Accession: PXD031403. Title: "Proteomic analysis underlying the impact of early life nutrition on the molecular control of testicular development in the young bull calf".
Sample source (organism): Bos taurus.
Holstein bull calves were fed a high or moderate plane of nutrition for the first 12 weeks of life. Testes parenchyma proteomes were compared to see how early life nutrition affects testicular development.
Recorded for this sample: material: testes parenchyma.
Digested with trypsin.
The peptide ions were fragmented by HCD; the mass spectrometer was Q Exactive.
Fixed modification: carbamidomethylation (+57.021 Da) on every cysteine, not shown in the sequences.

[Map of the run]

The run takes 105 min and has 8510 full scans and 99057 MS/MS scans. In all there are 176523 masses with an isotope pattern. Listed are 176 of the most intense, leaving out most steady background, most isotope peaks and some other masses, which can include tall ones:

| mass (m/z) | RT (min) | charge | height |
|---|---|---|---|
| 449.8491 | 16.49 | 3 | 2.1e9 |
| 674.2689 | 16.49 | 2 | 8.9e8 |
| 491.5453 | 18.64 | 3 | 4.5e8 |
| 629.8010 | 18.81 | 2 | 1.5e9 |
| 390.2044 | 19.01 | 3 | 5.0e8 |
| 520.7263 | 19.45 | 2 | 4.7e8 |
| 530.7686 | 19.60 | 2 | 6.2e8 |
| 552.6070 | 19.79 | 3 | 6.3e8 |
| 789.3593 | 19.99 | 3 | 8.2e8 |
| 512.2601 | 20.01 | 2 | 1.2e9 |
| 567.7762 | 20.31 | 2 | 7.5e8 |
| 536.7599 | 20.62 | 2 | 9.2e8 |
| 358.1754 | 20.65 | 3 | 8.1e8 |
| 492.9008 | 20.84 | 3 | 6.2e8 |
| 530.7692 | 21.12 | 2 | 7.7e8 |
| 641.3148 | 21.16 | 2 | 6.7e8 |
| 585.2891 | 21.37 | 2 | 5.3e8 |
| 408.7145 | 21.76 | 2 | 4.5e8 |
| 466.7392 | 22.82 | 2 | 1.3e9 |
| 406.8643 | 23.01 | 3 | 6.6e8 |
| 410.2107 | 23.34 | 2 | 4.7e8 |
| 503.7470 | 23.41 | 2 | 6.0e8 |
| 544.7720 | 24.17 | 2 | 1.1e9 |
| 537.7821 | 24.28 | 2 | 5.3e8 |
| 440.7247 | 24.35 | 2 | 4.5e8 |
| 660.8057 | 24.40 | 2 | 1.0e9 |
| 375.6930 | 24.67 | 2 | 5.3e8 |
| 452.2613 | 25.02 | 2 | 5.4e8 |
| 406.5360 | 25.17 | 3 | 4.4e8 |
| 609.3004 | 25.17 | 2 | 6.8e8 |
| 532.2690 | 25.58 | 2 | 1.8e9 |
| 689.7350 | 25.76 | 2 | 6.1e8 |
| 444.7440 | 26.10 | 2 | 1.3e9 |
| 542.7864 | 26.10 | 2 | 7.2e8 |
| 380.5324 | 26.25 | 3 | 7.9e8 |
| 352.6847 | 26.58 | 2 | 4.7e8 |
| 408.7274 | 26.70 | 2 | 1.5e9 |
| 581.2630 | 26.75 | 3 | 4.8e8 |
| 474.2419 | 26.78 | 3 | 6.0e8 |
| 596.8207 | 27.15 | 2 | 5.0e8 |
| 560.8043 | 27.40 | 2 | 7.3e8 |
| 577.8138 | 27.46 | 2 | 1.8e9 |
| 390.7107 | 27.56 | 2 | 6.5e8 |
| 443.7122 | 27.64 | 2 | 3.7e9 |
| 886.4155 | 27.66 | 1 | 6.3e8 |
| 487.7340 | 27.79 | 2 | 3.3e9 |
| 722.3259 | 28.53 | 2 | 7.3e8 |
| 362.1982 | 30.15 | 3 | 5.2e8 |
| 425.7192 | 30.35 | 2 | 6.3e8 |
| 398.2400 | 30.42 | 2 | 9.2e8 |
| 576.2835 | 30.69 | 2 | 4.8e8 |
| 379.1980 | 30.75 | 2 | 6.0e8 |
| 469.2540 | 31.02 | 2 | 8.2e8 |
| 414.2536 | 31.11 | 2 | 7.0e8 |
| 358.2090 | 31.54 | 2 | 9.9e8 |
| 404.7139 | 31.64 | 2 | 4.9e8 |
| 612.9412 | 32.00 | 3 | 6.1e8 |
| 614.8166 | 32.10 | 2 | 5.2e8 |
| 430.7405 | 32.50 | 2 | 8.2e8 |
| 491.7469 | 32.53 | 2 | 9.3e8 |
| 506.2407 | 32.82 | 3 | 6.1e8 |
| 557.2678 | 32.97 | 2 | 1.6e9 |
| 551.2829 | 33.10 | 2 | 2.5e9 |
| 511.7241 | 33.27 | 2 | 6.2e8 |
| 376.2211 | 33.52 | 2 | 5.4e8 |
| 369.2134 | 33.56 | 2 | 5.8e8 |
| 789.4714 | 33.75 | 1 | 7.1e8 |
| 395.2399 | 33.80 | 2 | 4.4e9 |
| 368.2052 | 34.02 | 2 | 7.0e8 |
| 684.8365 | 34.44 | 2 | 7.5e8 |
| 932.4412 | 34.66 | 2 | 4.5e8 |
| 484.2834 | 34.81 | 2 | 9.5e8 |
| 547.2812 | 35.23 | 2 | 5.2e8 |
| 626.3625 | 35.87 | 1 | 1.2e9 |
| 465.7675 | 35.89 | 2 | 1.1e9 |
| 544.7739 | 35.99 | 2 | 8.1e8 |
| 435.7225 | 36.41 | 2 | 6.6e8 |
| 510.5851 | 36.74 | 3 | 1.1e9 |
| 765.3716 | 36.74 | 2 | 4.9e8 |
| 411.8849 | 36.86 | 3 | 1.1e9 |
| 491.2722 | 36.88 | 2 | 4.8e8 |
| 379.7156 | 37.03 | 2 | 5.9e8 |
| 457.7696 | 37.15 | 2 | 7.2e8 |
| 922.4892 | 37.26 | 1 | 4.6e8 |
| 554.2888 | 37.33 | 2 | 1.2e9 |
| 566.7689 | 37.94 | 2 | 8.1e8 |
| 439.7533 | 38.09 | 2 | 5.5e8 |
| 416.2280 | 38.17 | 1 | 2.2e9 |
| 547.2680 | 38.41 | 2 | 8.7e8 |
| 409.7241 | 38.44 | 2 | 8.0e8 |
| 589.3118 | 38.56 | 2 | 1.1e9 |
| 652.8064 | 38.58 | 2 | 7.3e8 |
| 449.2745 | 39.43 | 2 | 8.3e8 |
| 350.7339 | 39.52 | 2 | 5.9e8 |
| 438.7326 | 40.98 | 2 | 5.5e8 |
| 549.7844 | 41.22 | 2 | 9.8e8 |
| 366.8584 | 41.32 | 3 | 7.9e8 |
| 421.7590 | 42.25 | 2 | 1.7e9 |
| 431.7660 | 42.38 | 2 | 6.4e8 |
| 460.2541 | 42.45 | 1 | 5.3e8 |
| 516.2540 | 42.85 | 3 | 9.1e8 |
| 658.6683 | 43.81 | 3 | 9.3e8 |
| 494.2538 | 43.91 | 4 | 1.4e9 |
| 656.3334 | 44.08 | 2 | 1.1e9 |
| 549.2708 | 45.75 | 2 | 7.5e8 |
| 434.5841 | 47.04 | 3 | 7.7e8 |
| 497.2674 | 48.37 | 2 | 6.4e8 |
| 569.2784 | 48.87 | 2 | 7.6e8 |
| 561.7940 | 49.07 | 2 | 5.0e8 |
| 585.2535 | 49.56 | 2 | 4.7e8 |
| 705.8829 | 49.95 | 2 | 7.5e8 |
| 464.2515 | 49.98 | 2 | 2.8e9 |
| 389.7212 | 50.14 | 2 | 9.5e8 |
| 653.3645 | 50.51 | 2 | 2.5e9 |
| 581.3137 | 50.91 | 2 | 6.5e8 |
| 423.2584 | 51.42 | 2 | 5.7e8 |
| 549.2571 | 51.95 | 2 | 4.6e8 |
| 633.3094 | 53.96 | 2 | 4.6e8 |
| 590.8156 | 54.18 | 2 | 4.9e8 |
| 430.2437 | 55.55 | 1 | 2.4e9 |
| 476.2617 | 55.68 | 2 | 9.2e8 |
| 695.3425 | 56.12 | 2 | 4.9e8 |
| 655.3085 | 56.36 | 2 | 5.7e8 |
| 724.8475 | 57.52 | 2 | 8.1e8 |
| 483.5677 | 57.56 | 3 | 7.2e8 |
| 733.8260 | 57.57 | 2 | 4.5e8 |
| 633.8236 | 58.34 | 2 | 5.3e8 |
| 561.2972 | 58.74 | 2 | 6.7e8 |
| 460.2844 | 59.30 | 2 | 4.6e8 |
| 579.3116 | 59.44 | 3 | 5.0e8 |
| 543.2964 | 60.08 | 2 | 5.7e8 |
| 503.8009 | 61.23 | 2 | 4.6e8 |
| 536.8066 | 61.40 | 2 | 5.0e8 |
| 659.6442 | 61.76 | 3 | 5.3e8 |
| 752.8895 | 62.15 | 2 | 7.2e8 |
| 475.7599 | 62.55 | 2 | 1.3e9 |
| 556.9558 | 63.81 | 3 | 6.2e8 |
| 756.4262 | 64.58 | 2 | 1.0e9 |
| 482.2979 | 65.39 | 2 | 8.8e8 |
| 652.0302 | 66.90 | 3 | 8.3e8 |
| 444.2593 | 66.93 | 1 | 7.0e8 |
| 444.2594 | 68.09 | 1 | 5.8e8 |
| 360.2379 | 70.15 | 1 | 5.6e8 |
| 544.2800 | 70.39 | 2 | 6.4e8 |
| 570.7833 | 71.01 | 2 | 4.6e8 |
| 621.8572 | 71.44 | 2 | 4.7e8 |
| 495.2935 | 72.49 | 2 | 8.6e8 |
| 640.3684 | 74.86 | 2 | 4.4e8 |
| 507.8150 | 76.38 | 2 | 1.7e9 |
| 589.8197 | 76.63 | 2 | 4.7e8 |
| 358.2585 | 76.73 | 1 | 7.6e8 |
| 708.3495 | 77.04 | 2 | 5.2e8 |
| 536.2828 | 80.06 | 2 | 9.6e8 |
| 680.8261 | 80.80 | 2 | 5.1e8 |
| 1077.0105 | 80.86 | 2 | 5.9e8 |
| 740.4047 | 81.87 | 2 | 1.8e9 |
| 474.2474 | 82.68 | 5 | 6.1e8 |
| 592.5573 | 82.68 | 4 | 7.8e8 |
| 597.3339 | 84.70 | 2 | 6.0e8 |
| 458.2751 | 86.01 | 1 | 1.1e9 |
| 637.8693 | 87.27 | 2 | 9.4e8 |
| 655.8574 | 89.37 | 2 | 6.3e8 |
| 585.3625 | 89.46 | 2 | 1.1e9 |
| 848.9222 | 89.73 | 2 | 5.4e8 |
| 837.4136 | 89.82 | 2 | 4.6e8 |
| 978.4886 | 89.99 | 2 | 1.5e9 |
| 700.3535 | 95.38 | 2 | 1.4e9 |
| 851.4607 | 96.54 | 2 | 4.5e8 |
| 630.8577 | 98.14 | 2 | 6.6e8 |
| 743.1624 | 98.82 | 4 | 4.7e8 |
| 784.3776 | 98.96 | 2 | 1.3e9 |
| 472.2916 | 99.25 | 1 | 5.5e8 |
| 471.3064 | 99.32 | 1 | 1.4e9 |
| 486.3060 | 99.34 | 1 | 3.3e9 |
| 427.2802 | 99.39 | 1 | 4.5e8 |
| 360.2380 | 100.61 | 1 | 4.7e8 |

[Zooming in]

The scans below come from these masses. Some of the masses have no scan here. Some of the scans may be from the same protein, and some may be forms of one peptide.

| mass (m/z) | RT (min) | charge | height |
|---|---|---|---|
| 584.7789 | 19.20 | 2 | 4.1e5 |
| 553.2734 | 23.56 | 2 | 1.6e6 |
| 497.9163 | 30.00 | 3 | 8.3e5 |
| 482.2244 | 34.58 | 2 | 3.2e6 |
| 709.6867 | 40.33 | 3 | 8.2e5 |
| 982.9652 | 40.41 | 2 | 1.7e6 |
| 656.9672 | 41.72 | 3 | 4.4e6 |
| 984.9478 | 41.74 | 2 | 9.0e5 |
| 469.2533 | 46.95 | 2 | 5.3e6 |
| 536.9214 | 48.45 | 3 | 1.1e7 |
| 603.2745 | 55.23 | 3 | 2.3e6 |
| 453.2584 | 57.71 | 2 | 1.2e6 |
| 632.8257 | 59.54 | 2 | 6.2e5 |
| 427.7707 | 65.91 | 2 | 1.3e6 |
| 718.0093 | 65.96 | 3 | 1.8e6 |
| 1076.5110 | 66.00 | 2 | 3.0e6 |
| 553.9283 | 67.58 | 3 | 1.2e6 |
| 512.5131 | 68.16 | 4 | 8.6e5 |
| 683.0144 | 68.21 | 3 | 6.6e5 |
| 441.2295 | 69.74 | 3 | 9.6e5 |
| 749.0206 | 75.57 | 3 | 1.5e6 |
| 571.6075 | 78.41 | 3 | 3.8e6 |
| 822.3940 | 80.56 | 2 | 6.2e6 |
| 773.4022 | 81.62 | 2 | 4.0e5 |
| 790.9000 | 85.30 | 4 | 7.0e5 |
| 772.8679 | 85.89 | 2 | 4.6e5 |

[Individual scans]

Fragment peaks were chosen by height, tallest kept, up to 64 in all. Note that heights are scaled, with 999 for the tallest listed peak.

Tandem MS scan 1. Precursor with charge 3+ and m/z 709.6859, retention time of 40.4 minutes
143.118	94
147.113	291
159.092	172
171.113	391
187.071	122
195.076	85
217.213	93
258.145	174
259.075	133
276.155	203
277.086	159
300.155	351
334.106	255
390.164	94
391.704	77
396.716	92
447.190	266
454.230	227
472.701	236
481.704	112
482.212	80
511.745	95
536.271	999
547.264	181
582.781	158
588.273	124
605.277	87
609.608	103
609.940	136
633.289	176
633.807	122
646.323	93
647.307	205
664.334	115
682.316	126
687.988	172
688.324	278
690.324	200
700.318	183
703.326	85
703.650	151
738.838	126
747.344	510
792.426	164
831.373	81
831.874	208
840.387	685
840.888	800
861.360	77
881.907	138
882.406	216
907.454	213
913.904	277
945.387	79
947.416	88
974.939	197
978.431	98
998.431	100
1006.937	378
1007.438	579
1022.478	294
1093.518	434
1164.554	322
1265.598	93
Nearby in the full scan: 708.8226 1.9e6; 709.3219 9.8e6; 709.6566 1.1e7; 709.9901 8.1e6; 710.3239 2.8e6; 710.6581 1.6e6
Potential peptides:
1. SASSGQIYLEGATVQITCNK: 0.30
2. anything else: 0.70
Source protein: Complement factor H related 5 (CFHR5, E1BCJ2), if the peptide is right
Interpreted peaks: y1 147.113, b5 390.164, b9 907.454, b11 1093.518, b12 1164.554, b13 1265.598

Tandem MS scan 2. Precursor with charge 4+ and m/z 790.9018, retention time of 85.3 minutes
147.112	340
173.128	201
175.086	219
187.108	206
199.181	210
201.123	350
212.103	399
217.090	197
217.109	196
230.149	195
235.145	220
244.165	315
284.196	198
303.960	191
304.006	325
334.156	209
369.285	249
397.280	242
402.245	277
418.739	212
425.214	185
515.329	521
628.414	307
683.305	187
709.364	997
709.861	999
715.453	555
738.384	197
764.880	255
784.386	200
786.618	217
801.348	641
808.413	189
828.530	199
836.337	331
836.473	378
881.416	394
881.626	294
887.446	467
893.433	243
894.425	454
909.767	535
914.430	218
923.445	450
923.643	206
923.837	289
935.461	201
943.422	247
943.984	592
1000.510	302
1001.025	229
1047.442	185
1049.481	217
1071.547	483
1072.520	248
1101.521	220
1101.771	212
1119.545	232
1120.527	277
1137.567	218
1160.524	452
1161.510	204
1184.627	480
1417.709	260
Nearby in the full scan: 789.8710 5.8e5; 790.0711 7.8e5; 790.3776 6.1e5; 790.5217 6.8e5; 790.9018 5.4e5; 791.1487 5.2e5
Potential peptides:
1. DSGEGYQVPNIILDIQPGGNHVIEDSHKK as its M+1 isotope: 0.90
Source protein: Prolyl endopeptidase (PREPL, F1MZK8)
Interpreted peaks: y1 147.112, internal PGG 212.103, y13++ 709.364, y13++ M+1 709.861, y14-NH3++ 764.880, b8 836.337, y16++ 887.446, y17-NH3++ 935.461, y17++ 943.984, b10 1047.442, b11 1160.524, y13 1417.709

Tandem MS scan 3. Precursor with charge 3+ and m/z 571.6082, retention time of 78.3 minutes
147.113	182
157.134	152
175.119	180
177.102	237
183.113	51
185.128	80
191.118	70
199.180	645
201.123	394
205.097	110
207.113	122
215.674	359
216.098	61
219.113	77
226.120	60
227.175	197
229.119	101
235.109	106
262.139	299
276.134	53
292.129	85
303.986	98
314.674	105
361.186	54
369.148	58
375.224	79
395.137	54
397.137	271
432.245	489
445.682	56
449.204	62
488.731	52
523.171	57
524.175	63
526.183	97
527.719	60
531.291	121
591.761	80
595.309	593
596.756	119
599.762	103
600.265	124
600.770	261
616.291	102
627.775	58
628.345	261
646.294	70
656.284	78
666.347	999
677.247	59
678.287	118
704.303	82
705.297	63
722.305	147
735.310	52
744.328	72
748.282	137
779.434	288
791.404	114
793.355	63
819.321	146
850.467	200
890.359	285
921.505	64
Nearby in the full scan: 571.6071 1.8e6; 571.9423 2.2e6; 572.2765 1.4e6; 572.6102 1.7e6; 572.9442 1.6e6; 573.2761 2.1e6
Potential peptides: no reliable match

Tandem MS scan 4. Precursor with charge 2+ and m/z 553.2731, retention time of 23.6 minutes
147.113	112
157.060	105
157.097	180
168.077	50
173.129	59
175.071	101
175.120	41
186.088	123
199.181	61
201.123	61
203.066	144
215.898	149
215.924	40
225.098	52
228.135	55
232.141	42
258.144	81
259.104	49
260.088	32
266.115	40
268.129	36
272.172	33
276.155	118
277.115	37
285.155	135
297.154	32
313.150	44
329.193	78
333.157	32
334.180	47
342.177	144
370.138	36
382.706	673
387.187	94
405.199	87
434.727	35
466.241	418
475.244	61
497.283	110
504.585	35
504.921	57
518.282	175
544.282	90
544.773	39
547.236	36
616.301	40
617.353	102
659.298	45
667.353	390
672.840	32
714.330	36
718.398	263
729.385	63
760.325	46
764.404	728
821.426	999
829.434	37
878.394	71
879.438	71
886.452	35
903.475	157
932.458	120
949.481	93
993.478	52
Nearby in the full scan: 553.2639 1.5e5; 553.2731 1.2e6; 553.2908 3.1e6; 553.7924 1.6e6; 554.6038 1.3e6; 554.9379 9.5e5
Potential peptides:
1. SN(deam)GQTVIEEK: 0.98
Source protein: Rho guanine nucleotide exchange factor 7 (ARHGEF7, F1MBM9)
Interpreted peaks: y1 147.113, a2 175.071, b2 203.066, y2-H2O 258.144, b3 260.088, y2 276.155, b4-H2O 370.138, y3-H2O 387.187, y3 405.199, y4 518.282, y5 617.353, y6 718.398, y7-NH3 829.434, y8-NH3 886.452, y8 903.475

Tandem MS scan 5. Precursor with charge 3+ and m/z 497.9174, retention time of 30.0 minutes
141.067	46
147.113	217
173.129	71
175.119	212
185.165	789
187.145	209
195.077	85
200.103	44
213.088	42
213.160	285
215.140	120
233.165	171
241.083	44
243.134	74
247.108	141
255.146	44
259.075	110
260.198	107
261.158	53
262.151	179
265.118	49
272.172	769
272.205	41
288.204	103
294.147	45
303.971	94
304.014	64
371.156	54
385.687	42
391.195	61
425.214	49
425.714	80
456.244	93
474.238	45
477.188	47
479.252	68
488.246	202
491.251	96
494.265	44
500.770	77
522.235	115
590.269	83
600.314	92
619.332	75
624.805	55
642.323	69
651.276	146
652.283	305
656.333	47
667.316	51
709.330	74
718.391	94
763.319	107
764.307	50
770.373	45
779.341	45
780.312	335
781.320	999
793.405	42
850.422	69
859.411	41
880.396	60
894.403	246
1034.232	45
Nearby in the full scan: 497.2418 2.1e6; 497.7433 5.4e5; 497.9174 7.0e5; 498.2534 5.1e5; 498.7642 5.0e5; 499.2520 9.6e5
Potential peptides:
1. FILHHSDPASDPR: 0.90
Source protein: Thioredoxin domain-containing protein 11 (TXNDC11, A4FUW8)
Interpreted peaks: y1 175.119, a2 233.165, y2-NH3 255.146, b2 261.158, y2 272.172, b7++ 425.714, y4 474.238, y6 642.323, b7 850.422

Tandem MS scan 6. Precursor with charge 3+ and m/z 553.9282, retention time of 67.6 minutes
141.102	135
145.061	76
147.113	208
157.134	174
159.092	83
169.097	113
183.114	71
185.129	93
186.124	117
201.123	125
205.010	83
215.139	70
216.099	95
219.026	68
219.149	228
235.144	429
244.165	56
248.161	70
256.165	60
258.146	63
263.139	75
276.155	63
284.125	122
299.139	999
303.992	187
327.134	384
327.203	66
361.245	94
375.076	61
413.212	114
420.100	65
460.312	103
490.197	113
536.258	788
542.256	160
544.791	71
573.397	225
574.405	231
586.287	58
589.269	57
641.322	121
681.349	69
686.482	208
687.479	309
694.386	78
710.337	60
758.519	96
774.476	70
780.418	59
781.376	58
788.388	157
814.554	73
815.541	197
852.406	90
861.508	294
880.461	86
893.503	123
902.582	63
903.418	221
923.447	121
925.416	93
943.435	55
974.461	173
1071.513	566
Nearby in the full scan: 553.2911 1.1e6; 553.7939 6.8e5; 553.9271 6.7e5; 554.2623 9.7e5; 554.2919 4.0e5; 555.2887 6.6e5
Potential peptides:
1. YYYVPADFVEHEK: 0.99
Source protein: Phosphorylase b kinase regulatory subunit (PHKB, A0ABI0NWX5)
Interpreted peaks: internal PA-CO 141.102, y1 147.113, internal PA 169.097, internal YV-CO 235.144, y2-H2O 258.146, internal YV 263.139, y2 276.155, internal PAD 284.125, a2 299.139, b2 327.134, y3 413.212, b3 490.197, y9++ 536.258, y4 542.256, b4 589.269, y5 641.322, y6 788.388, y7 903.418, y8 974.461, y9 1071.513

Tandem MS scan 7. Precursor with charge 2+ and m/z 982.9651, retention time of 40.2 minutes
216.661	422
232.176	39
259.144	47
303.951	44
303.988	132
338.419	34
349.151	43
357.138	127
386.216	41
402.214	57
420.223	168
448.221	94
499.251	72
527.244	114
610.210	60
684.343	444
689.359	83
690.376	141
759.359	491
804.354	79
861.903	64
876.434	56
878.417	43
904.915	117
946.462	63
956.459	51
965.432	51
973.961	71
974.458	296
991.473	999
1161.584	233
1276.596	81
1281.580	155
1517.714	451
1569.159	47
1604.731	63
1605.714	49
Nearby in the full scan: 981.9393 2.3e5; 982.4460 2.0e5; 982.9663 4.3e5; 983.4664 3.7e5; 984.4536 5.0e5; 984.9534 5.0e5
Potential peptides: no confident match

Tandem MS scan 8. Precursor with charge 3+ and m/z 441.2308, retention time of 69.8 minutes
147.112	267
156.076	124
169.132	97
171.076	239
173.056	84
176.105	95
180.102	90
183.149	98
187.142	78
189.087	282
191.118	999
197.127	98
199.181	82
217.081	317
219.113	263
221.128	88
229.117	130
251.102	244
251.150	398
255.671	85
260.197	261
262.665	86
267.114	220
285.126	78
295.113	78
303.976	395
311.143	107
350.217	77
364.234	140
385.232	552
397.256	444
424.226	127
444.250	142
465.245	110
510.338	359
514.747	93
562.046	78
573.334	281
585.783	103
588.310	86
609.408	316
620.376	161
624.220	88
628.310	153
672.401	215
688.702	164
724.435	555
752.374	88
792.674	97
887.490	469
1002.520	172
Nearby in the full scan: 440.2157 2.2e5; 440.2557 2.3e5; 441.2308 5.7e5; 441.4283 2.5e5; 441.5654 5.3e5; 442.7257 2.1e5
Potential peptides:
1. AFTDYDVIHLK: 0.99
Source protein: EGF domain-specific O-linked N-acetylglucosamine transferase (EOGT, A0JND3)
Interpreted peaks: y1 147.112, internal TD-CO 189.087, a2 191.118, internal TD 217.081, b2 219.113, internal IH 251.150, y4++ 255.671, y2 260.197, internal VIH 350.217, internal IHL 364.234, y3 397.256, y7++ 444.250, internal DVIH 465.245, y4 510.338, y5 609.408, y6 724.435, y7 887.490, y8 1002.520

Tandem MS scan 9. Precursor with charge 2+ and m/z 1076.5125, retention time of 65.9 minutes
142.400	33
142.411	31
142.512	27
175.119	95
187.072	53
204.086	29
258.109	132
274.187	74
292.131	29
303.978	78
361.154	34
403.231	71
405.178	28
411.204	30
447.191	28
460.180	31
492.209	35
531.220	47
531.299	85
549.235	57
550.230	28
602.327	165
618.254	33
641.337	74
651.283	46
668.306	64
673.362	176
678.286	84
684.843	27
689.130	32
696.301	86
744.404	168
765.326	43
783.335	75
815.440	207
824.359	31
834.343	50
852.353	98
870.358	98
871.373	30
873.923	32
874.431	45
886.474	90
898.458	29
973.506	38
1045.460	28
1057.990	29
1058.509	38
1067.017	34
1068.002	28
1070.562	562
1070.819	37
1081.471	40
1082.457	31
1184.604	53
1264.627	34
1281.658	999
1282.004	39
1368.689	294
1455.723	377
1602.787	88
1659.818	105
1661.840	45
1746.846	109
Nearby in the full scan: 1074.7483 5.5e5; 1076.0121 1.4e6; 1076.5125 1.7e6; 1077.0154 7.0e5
Potential peptides:
1. GEAFSGFSSPNPSAAAAAQEVR as its M+1 isotope: 0.90
Interpreted peaks: y1 175.119, b2 187.072, b3 258.109, y2 274.187, internal FSG 292.131, y3 403.231, b4 405.178, b5 492.209, b6-H2O 531.220, b6 549.235, y5 602.327, y13++ 641.337, a7 668.306, y6 673.362, b7-H2O 678.286, y14++ 684.843, b7 696.301, y7 744.404, b8-H2O 765.326, b8 783.335, y8 815.440, b9-H2O 852.353, b9 870.358, y18++ 873.923, y18++ M+1 874.431, y9 886.474, y10 973.506, y11 1070.562, b11 1081.471, y12 1184.604, y13-NH3 1264.627, y13 1281.658, y14 1368.689, y15 1455.723, y16 1602.787, y17 1659.818, y18 1746.846

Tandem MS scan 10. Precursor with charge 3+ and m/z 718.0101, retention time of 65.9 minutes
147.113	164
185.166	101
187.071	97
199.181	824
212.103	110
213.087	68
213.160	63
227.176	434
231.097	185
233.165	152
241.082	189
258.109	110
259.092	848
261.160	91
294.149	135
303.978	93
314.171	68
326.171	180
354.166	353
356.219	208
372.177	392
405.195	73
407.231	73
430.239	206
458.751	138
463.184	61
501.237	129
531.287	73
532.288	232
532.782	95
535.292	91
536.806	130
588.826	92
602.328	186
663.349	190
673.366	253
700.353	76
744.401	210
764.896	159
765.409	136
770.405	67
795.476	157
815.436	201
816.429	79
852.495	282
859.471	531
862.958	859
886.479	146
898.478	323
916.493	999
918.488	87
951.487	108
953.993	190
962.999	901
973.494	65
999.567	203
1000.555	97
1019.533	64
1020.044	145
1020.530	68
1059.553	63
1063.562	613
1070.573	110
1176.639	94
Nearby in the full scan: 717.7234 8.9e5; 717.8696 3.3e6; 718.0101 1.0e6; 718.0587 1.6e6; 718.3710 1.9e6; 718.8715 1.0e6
Potential peptides:
1. GEAFSGFSSPNPSAAAAAQEVR as its M+1 isotope: 0.80
2. M(ox)FPTGFSSPNPSAAAAAQEVR: 0.10
Another sequence also explains some of the peaks.
Interpreted peaks, taking the likeliest candidate: b2 187.071, b3 258.109, y4 531.287, y4 M+1 532.288, y5 602.328, y6 673.366, y7 744.401, y8 815.436, y9 886.479, y10 973.494, y11 1070.573
Another precursor seems to contribute: EEIFGPVQQIM(ox)K/2 at m/z 717.87, with y1 147.113, b2 259.092, y2 294.149, b3 372.177, y3 407.231, y4 535.292, y5 663.349, y7 859.471, y8 916.493, y9 1063.562, y10 1176.639

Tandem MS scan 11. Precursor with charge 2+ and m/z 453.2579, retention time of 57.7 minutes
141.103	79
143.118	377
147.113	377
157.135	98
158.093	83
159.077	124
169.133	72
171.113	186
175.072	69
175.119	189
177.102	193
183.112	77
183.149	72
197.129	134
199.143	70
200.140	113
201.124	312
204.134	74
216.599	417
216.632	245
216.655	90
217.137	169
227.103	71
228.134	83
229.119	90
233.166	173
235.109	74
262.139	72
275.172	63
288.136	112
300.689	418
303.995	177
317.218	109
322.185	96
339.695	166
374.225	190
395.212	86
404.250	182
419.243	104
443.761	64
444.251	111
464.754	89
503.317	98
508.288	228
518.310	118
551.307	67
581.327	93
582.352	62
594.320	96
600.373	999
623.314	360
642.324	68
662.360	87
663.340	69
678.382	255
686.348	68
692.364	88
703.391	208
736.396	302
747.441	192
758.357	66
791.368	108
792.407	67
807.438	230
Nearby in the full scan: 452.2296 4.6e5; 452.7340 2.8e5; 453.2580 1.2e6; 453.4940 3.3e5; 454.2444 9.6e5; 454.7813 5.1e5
Potential peptides:
1. ASFPVSLGK: 0.99
Source protein: Complement factor H related 5 (CFHR5, E1BCJ2)
Interpreted peaks: y1 147.113, b2 159.077, y2 204.134, b3-H2O 288.136, y6++ 300.689, y3 317.218, y7++ 374.225, y4 404.250, parent-H2O++ 444.251, y5 503.317, y6 600.373, y7 747.441

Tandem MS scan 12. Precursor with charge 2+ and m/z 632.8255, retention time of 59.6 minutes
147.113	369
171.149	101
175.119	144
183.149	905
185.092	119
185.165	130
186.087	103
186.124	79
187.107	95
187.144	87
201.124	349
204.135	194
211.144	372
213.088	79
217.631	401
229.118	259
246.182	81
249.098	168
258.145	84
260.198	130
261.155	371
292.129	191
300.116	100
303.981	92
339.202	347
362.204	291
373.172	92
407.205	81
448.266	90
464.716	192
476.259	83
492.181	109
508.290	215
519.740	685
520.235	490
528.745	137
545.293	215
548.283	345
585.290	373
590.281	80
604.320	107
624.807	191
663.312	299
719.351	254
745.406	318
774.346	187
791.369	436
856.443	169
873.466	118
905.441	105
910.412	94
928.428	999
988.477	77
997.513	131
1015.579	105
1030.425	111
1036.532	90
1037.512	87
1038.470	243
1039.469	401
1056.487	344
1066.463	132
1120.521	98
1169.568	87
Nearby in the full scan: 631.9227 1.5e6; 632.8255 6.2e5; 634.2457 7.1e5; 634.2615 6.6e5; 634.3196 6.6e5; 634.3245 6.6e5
Potential peptides:
1. DLYQLSPSDVK: 0.99
Source protein: Phosphorylase b kinase regulatory subunit (PHKB, A0ABI0NWX5)
Interpreted peaks: y1 147.113, a2 201.124, b2 229.118, y2 246.182, b4 520.235, y5 545.293, y7 745.406, y8-NH3 856.443, y8 873.466, y9 1036.532

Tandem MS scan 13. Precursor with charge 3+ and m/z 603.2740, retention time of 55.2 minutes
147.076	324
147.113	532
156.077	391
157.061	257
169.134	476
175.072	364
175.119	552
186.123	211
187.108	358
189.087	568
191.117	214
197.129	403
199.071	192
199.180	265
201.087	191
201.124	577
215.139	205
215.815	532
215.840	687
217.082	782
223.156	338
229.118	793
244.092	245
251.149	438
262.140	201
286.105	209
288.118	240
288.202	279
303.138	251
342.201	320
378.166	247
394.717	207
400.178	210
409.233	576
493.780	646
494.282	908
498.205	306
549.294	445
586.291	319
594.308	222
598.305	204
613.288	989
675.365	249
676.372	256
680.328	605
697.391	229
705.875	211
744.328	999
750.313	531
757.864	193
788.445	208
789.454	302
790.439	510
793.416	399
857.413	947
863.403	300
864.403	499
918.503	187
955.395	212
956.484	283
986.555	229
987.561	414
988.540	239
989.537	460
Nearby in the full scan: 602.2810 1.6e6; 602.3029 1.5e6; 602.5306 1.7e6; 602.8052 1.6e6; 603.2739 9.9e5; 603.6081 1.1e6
Potential peptides:
1. SSENGVDYVIMGM(ox)PHR: 0.90
Source protein: 2-oxoglutarate dehydrogenase complex component E1 (OGDH, Q148N0)
Interpreted peaks: a2 147.076, b2-H2O 157.061, b2 175.072, y1 175.119, b3-H2O 286.105, internal VDY 378.166, y3 409.233, y5-CH4SO 549.294, y5 613.288, y6-CH4SO 680.328, y6 744.328, y7-CH4SO 793.416, y7 857.413, y8 956.484

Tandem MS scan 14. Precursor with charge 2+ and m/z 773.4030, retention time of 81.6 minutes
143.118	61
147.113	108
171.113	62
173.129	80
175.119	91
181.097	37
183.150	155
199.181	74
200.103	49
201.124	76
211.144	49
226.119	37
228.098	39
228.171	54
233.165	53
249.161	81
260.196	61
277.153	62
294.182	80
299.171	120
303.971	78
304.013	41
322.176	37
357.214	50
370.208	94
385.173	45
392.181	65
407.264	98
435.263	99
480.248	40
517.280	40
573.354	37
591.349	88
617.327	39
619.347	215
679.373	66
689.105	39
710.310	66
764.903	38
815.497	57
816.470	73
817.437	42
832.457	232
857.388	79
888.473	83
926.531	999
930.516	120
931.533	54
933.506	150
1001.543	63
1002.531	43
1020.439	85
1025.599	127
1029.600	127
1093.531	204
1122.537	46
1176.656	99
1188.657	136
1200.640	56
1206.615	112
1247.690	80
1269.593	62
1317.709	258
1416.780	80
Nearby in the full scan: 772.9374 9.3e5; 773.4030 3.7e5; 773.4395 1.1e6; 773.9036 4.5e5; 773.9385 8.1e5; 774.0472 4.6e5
Potential peptides:
1. EPIICTPAALGFEK: 0.98
Source protein: Gem-associated protein 5 (GEMIN5, E1BJG3)
Interpreted peaks: y1 147.113, b3-H2O 322.176, b4-H2O 435.263, y4 480.248, parent-NH3++ 764.903, y8 832.457, y9 933.506, y10 1093.531, y11 1206.615, y13 1416.780
Another precursor seems to contribute: AVQAFVDGSAIQVLK/2 at m/z 773.44, with b2 171.113, y2 260.196, b3 299.171, b4 370.208, b5 517.280, y8 815.497, y10 1029.600, y11 1176.656

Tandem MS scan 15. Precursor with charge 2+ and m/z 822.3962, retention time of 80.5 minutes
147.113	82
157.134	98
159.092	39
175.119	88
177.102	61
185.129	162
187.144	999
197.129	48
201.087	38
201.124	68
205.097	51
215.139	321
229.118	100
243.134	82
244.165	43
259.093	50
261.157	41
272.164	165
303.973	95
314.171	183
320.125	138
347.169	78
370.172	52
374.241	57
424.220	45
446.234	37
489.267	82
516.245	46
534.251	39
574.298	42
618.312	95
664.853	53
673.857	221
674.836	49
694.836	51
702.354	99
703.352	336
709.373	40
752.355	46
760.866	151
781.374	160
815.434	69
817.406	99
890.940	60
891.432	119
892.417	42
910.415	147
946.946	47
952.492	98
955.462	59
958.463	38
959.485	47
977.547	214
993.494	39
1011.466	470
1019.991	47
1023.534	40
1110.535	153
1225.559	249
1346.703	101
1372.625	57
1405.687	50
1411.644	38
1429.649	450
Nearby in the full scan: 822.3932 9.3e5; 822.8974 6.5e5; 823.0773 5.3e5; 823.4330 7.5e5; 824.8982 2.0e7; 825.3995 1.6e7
Potential peptides:
1. TIGFDVTEYEDNLK: 0.75
2. anything else: 0.25
Interpreted peaks: y1 147.113, internal GF-CO 177.102, a2 187.144, b2-H2O 197.129, internal VT 201.124, internal GF 205.097, b2 215.139, a3 244.165, b3 272.164, internal GFD 320.125, y3 374.241, y4 489.267, b5-H2O 516.245, b5 534.251, y5 618.312, y6 781.374, y7 910.415, y8 1011.466, y9 1110.535, y10 1225.559, y11 1372.625, y12-H2O 1411.644, y12 1429.649

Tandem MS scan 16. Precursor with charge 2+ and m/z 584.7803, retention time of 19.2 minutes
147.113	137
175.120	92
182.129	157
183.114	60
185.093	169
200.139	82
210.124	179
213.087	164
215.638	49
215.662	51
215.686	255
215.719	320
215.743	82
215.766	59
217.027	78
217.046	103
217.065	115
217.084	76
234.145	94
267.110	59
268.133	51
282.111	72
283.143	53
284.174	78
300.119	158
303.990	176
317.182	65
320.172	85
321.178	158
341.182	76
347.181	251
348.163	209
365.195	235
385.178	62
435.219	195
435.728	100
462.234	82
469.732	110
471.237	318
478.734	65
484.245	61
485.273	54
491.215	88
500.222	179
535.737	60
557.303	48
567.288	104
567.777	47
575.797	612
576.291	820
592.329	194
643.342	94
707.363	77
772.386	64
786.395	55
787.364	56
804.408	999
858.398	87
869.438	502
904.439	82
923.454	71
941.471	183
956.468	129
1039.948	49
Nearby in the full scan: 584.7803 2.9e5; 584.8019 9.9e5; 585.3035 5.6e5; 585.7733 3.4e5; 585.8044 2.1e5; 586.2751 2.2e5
Potential peptides:
1. DPSPEASGPSPK: 0.99
Source protein: SURP and G-patch domain containing 2 (SUGP2, A0AAA9T8H1)
Interpreted peaks: y1 147.113, a2 185.093, b2 213.087, b3-H2O 282.111, b3 300.119, y9++ 435.219, y10-H2O++ 469.732, y10++ 478.734, y5 485.273, y7 643.342, y8 772.386, y9 869.438, y10 956.468

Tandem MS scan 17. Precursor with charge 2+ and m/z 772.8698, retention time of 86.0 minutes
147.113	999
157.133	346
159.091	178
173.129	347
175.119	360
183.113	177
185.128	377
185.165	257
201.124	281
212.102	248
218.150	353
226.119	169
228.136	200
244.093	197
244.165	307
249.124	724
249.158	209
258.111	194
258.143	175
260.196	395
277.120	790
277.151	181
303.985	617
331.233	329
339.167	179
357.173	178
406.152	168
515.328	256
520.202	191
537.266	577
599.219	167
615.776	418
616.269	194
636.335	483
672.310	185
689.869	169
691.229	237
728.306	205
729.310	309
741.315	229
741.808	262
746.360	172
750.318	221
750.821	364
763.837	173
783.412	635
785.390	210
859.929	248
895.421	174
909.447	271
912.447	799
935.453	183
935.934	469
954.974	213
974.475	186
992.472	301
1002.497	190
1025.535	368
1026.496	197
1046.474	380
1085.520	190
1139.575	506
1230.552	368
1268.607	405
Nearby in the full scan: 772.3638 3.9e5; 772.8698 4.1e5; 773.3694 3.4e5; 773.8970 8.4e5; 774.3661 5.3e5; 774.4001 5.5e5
Potential peptides:
1. FEENLEFVGFDAK: 0.99
Source protein: Cullin-4B (CUL4B, A0AAA9T9F6)
Interpreted peaks: y1 147.113, y2-NH3 201.124, y2 218.150, a2 249.124, b2 277.120, b4 520.202, y5 537.266, b5-NH3 616.269, y6 636.335, y7 783.412, y8-NH3 895.421, y8 912.447, y9 1025.535, y10 1139.575, y11 1268.607

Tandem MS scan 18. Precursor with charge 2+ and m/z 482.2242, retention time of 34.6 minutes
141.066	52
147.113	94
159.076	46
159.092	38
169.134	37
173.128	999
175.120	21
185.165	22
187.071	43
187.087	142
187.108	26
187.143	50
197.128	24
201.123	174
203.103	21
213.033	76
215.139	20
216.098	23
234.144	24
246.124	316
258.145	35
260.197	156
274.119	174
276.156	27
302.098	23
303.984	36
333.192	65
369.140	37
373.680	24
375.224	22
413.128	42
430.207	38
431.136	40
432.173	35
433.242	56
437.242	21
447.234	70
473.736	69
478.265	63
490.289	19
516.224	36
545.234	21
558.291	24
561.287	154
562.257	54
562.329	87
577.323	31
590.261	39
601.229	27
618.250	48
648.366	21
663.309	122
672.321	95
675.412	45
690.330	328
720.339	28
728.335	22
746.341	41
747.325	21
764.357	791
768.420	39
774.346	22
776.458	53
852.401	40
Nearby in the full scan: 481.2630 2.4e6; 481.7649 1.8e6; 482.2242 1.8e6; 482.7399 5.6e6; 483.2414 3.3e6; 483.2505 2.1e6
Potential peptides:
1. SWEGEDIK: 0.98
Source protein: Rho guanine nucleotide exchange factor 7 (ARHGEF7, F1MBM9)
Interpreted peaks: y1 147.113, imm. W 159.092, a2 246.124, y2 260.197, b2 274.119, internal GED 302.098, y3 375.224, y5 561.287, y6-H2O 672.321, y6 690.330

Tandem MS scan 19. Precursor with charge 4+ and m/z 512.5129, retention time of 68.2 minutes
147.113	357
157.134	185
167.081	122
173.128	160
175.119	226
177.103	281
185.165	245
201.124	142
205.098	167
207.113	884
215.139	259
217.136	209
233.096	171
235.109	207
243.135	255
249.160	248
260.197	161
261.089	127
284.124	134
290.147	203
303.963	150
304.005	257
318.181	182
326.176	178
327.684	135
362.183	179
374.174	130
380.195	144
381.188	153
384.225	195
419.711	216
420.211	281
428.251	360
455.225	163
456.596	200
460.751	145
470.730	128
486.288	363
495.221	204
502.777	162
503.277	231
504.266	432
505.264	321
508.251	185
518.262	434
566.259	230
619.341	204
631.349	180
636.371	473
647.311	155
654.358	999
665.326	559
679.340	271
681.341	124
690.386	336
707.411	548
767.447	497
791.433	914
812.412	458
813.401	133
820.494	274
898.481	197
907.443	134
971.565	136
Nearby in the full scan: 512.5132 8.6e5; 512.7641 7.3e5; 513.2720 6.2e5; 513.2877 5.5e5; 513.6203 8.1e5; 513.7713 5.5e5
Potential peptides:
1. ELHVGENQIEMLGAEHLK: 0.99
Source protein: Leucine-rich repeat-containing protein 40 (LRRC40, A0A3Q1MRT9)
Interpreted peaks: y1 147.113, a2 215.139, b2 243.135, y2 260.197, y6++ 327.684, b3-H2O 362.183, internal IEM 374.174, b3 380.195, b7-H2O++ 381.188, y7++ 384.225, y9-H2O++ 505.264, parent-NH3++++ 508.251, b6-H2O 647.311, y6 654.358, b6 665.326, y7 767.447, y8 898.481
Another precursor seems to contribute: LEGHELPADLPPHLVPPSK/4 at m/z 512.28, with y4 428.251, b5 566.259, b6 679.340, y9 971.565

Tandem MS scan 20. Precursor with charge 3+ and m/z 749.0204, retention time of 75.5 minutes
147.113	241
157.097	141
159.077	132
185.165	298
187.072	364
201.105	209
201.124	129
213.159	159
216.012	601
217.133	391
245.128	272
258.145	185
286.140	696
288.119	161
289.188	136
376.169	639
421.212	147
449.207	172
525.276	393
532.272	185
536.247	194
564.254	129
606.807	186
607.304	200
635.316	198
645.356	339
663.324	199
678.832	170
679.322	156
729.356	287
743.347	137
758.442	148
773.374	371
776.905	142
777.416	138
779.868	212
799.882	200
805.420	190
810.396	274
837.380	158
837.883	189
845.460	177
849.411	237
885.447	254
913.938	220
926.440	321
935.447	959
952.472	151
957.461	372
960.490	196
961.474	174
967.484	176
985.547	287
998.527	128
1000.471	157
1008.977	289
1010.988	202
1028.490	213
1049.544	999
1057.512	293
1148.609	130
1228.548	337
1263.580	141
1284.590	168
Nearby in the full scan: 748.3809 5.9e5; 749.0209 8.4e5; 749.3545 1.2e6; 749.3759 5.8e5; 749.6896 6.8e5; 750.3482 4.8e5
Potential peptides:
1. MPFPVN(deam)HGTSSEDSLLQDAAK: 0.98
Source protein: Ubiquitin carboxyl-terminal hydrolase isozyme L1 (UCHL1, P23356)
Interpreted peaks: y1 147.113, a2 201.105, y2-NH3 201.124, y3 289.188, b3 376.169, y5 532.272, y6 645.356, parent-NH3+++ 743.347, y7 758.442, y15++ 779.868, y16++ 837.380, y16++ M+1 837.883, y8 845.460, y18-H2O++ 926.440, y18++ 935.447, y9 960.490, y19-NH3++ 1000.471, y19++ 1008.977, y20++ 1057.512

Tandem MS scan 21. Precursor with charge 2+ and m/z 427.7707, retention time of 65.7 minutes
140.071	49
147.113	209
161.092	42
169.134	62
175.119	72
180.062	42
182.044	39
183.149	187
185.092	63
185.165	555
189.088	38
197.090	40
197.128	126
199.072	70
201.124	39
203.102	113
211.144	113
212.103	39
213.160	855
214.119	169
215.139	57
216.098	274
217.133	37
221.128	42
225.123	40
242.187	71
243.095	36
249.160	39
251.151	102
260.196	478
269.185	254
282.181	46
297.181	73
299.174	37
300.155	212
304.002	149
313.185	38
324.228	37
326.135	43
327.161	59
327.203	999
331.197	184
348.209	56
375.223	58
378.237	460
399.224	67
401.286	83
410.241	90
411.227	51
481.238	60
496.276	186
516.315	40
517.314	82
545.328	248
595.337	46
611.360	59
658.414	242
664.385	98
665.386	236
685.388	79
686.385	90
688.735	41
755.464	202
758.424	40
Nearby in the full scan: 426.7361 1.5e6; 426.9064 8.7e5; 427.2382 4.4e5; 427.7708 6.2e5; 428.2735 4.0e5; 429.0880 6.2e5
Potential peptides:
1. VPLGLDLK: 0.99
Source protein: SURP and G-patch domain containing 2 (SUGP2, A0AAA9T8H1)
Interpreted peaks: y1 147.113, a2 169.134, b2 197.128, y2-H2O 242.187, y2 260.196, y3 375.223, y7++ 378.237, internal LGLD 399.224, internal PLGLD 496.276, y5 545.328, y6 658.414, y7 755.464

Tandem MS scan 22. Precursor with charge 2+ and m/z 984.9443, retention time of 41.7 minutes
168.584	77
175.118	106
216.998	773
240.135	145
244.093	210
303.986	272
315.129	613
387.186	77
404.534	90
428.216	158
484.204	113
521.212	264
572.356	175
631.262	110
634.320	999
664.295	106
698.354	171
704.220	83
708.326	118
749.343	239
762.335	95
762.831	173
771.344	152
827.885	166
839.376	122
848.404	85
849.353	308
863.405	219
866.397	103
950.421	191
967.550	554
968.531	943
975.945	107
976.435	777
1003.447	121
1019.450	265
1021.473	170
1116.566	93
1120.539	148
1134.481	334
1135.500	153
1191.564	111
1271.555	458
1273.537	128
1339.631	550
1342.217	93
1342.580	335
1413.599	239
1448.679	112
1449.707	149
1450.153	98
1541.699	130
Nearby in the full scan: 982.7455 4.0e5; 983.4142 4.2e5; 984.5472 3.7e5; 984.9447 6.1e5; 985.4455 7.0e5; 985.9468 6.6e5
Potential peptides:
1. NEAIQAAHDAVAQEGQ(deam)CR: 0.95
Source protein: Ubiquitin carboxyl-terminal hydrolase isozyme L1 (UCHL1, P23356)
Interpreted peaks: y1 175.118, b2 244.093, b3 315.129, b4 428.216, y4 521.212, b7 698.354, y14-H2O++ 762.335, y14-NH3++ 762.831, y14++ 771.344, y15++ 827.885, y7 849.353, y16++ 863.405, b9 950.421, parent-H2O++ 975.945, parent-NH3++ 976.435, b10-H2O 1003.447, y9 1019.450, b10 1021.473, b11 1120.539, y10 1134.481, b12 1191.564, y11 1271.555, y12 1342.580, y13 1413.599, b14 1448.679, y14 1541.699

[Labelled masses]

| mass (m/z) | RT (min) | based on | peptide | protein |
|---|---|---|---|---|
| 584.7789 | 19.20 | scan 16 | DPSPEASGPSPK | SUGP2 |
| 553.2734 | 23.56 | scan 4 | SN(deam)GQTVIEEK | ARHGEF7 |
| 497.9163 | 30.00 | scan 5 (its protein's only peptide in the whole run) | FILHHSDPASDPR | TXNDC11 (rests on one peptide) |
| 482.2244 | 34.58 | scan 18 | SWEGEDIK | ARHGEF7 |
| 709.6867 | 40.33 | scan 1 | SASSGQIYLEGATVQITCNK (only a guess) | CFHR5, if the peptide is right |
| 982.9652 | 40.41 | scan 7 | not assigned | - |
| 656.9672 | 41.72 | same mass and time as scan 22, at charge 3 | NEAIQAAHDAVAQEGQ(deam)CR | UCHL1 |
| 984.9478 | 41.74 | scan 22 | NEAIQAAHDAVAQEGQ(deam)CR | UCHL1 |
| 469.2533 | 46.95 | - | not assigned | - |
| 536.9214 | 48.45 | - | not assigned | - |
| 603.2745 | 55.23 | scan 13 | SSENGVDYVIMGM(ox)PHR | OGDH |
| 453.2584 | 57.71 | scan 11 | ASFPVSLGK | CFHR5 |
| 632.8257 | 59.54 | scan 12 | DLYQLSPSDVK | PHKB |
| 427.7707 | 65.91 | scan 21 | VPLGLDLK | SUGP2 |
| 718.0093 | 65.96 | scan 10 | GEAFSGFSSPNPSAAAAAQEVR as its M+1 isotope (uncertain) | - |
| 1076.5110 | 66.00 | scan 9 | GEAFSGFSSPNPSAAAAAQEVR as its M+1 isotope | - |
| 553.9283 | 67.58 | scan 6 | YYYVPADFVEHEK | PHKB |
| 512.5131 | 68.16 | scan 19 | ELHVGENQIEMLGAEHLK | LRRC40 |
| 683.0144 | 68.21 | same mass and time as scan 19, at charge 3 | ELHVGENQIEMLGAEHLK | LRRC40 |
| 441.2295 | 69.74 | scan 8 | AFTDYDVIHLK | EOGT |
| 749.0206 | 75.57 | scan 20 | MPFPVN(deam)HGTSSEDSLLQDAAK | UCHL1 |
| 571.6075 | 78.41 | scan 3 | not assigned | - |
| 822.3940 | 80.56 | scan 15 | TIGFDVTEYEDNLK (uncertain) | - |
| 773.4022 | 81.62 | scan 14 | EPIICTPAALGFEK | GEMIN5 |
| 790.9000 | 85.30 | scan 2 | DSGEGYQVPNIILDIQPGGNHVIEDSHKK as its M+1 isotope | PREPL |
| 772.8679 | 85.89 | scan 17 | FEENLEFVGFDAK | CUL4B |

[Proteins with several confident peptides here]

- Scans 4 and 18: 2 peptides of Rho guanine nucleotide exchange factor 7 (ARHGEF7, F1MBM9). These scans cover residues 447-454 and 795-804 of its 862 residues.
- Scans 6 and 12: 2 peptides of Phosphorylase b kinase regulatory subunit (PHKB, A0ABI0NWX5). These scans cover residues 403-415 and 892-902 of its 1087 residues.
- Scans 16 and 21: 2 peptides of SURP and G-patch domain containing 2 (SUGP2, A0AAA9T8H1). These scans cover residues 318-325 and 768-779 of its 1118 residues.
- Scans 20 and 22: 2 peptides of Ubiquitin carboxyl-terminal hydrolase isozyme L1 (UCHL1, P23356). These scans cover residues 165-182 and 208-228 of its 252 residues.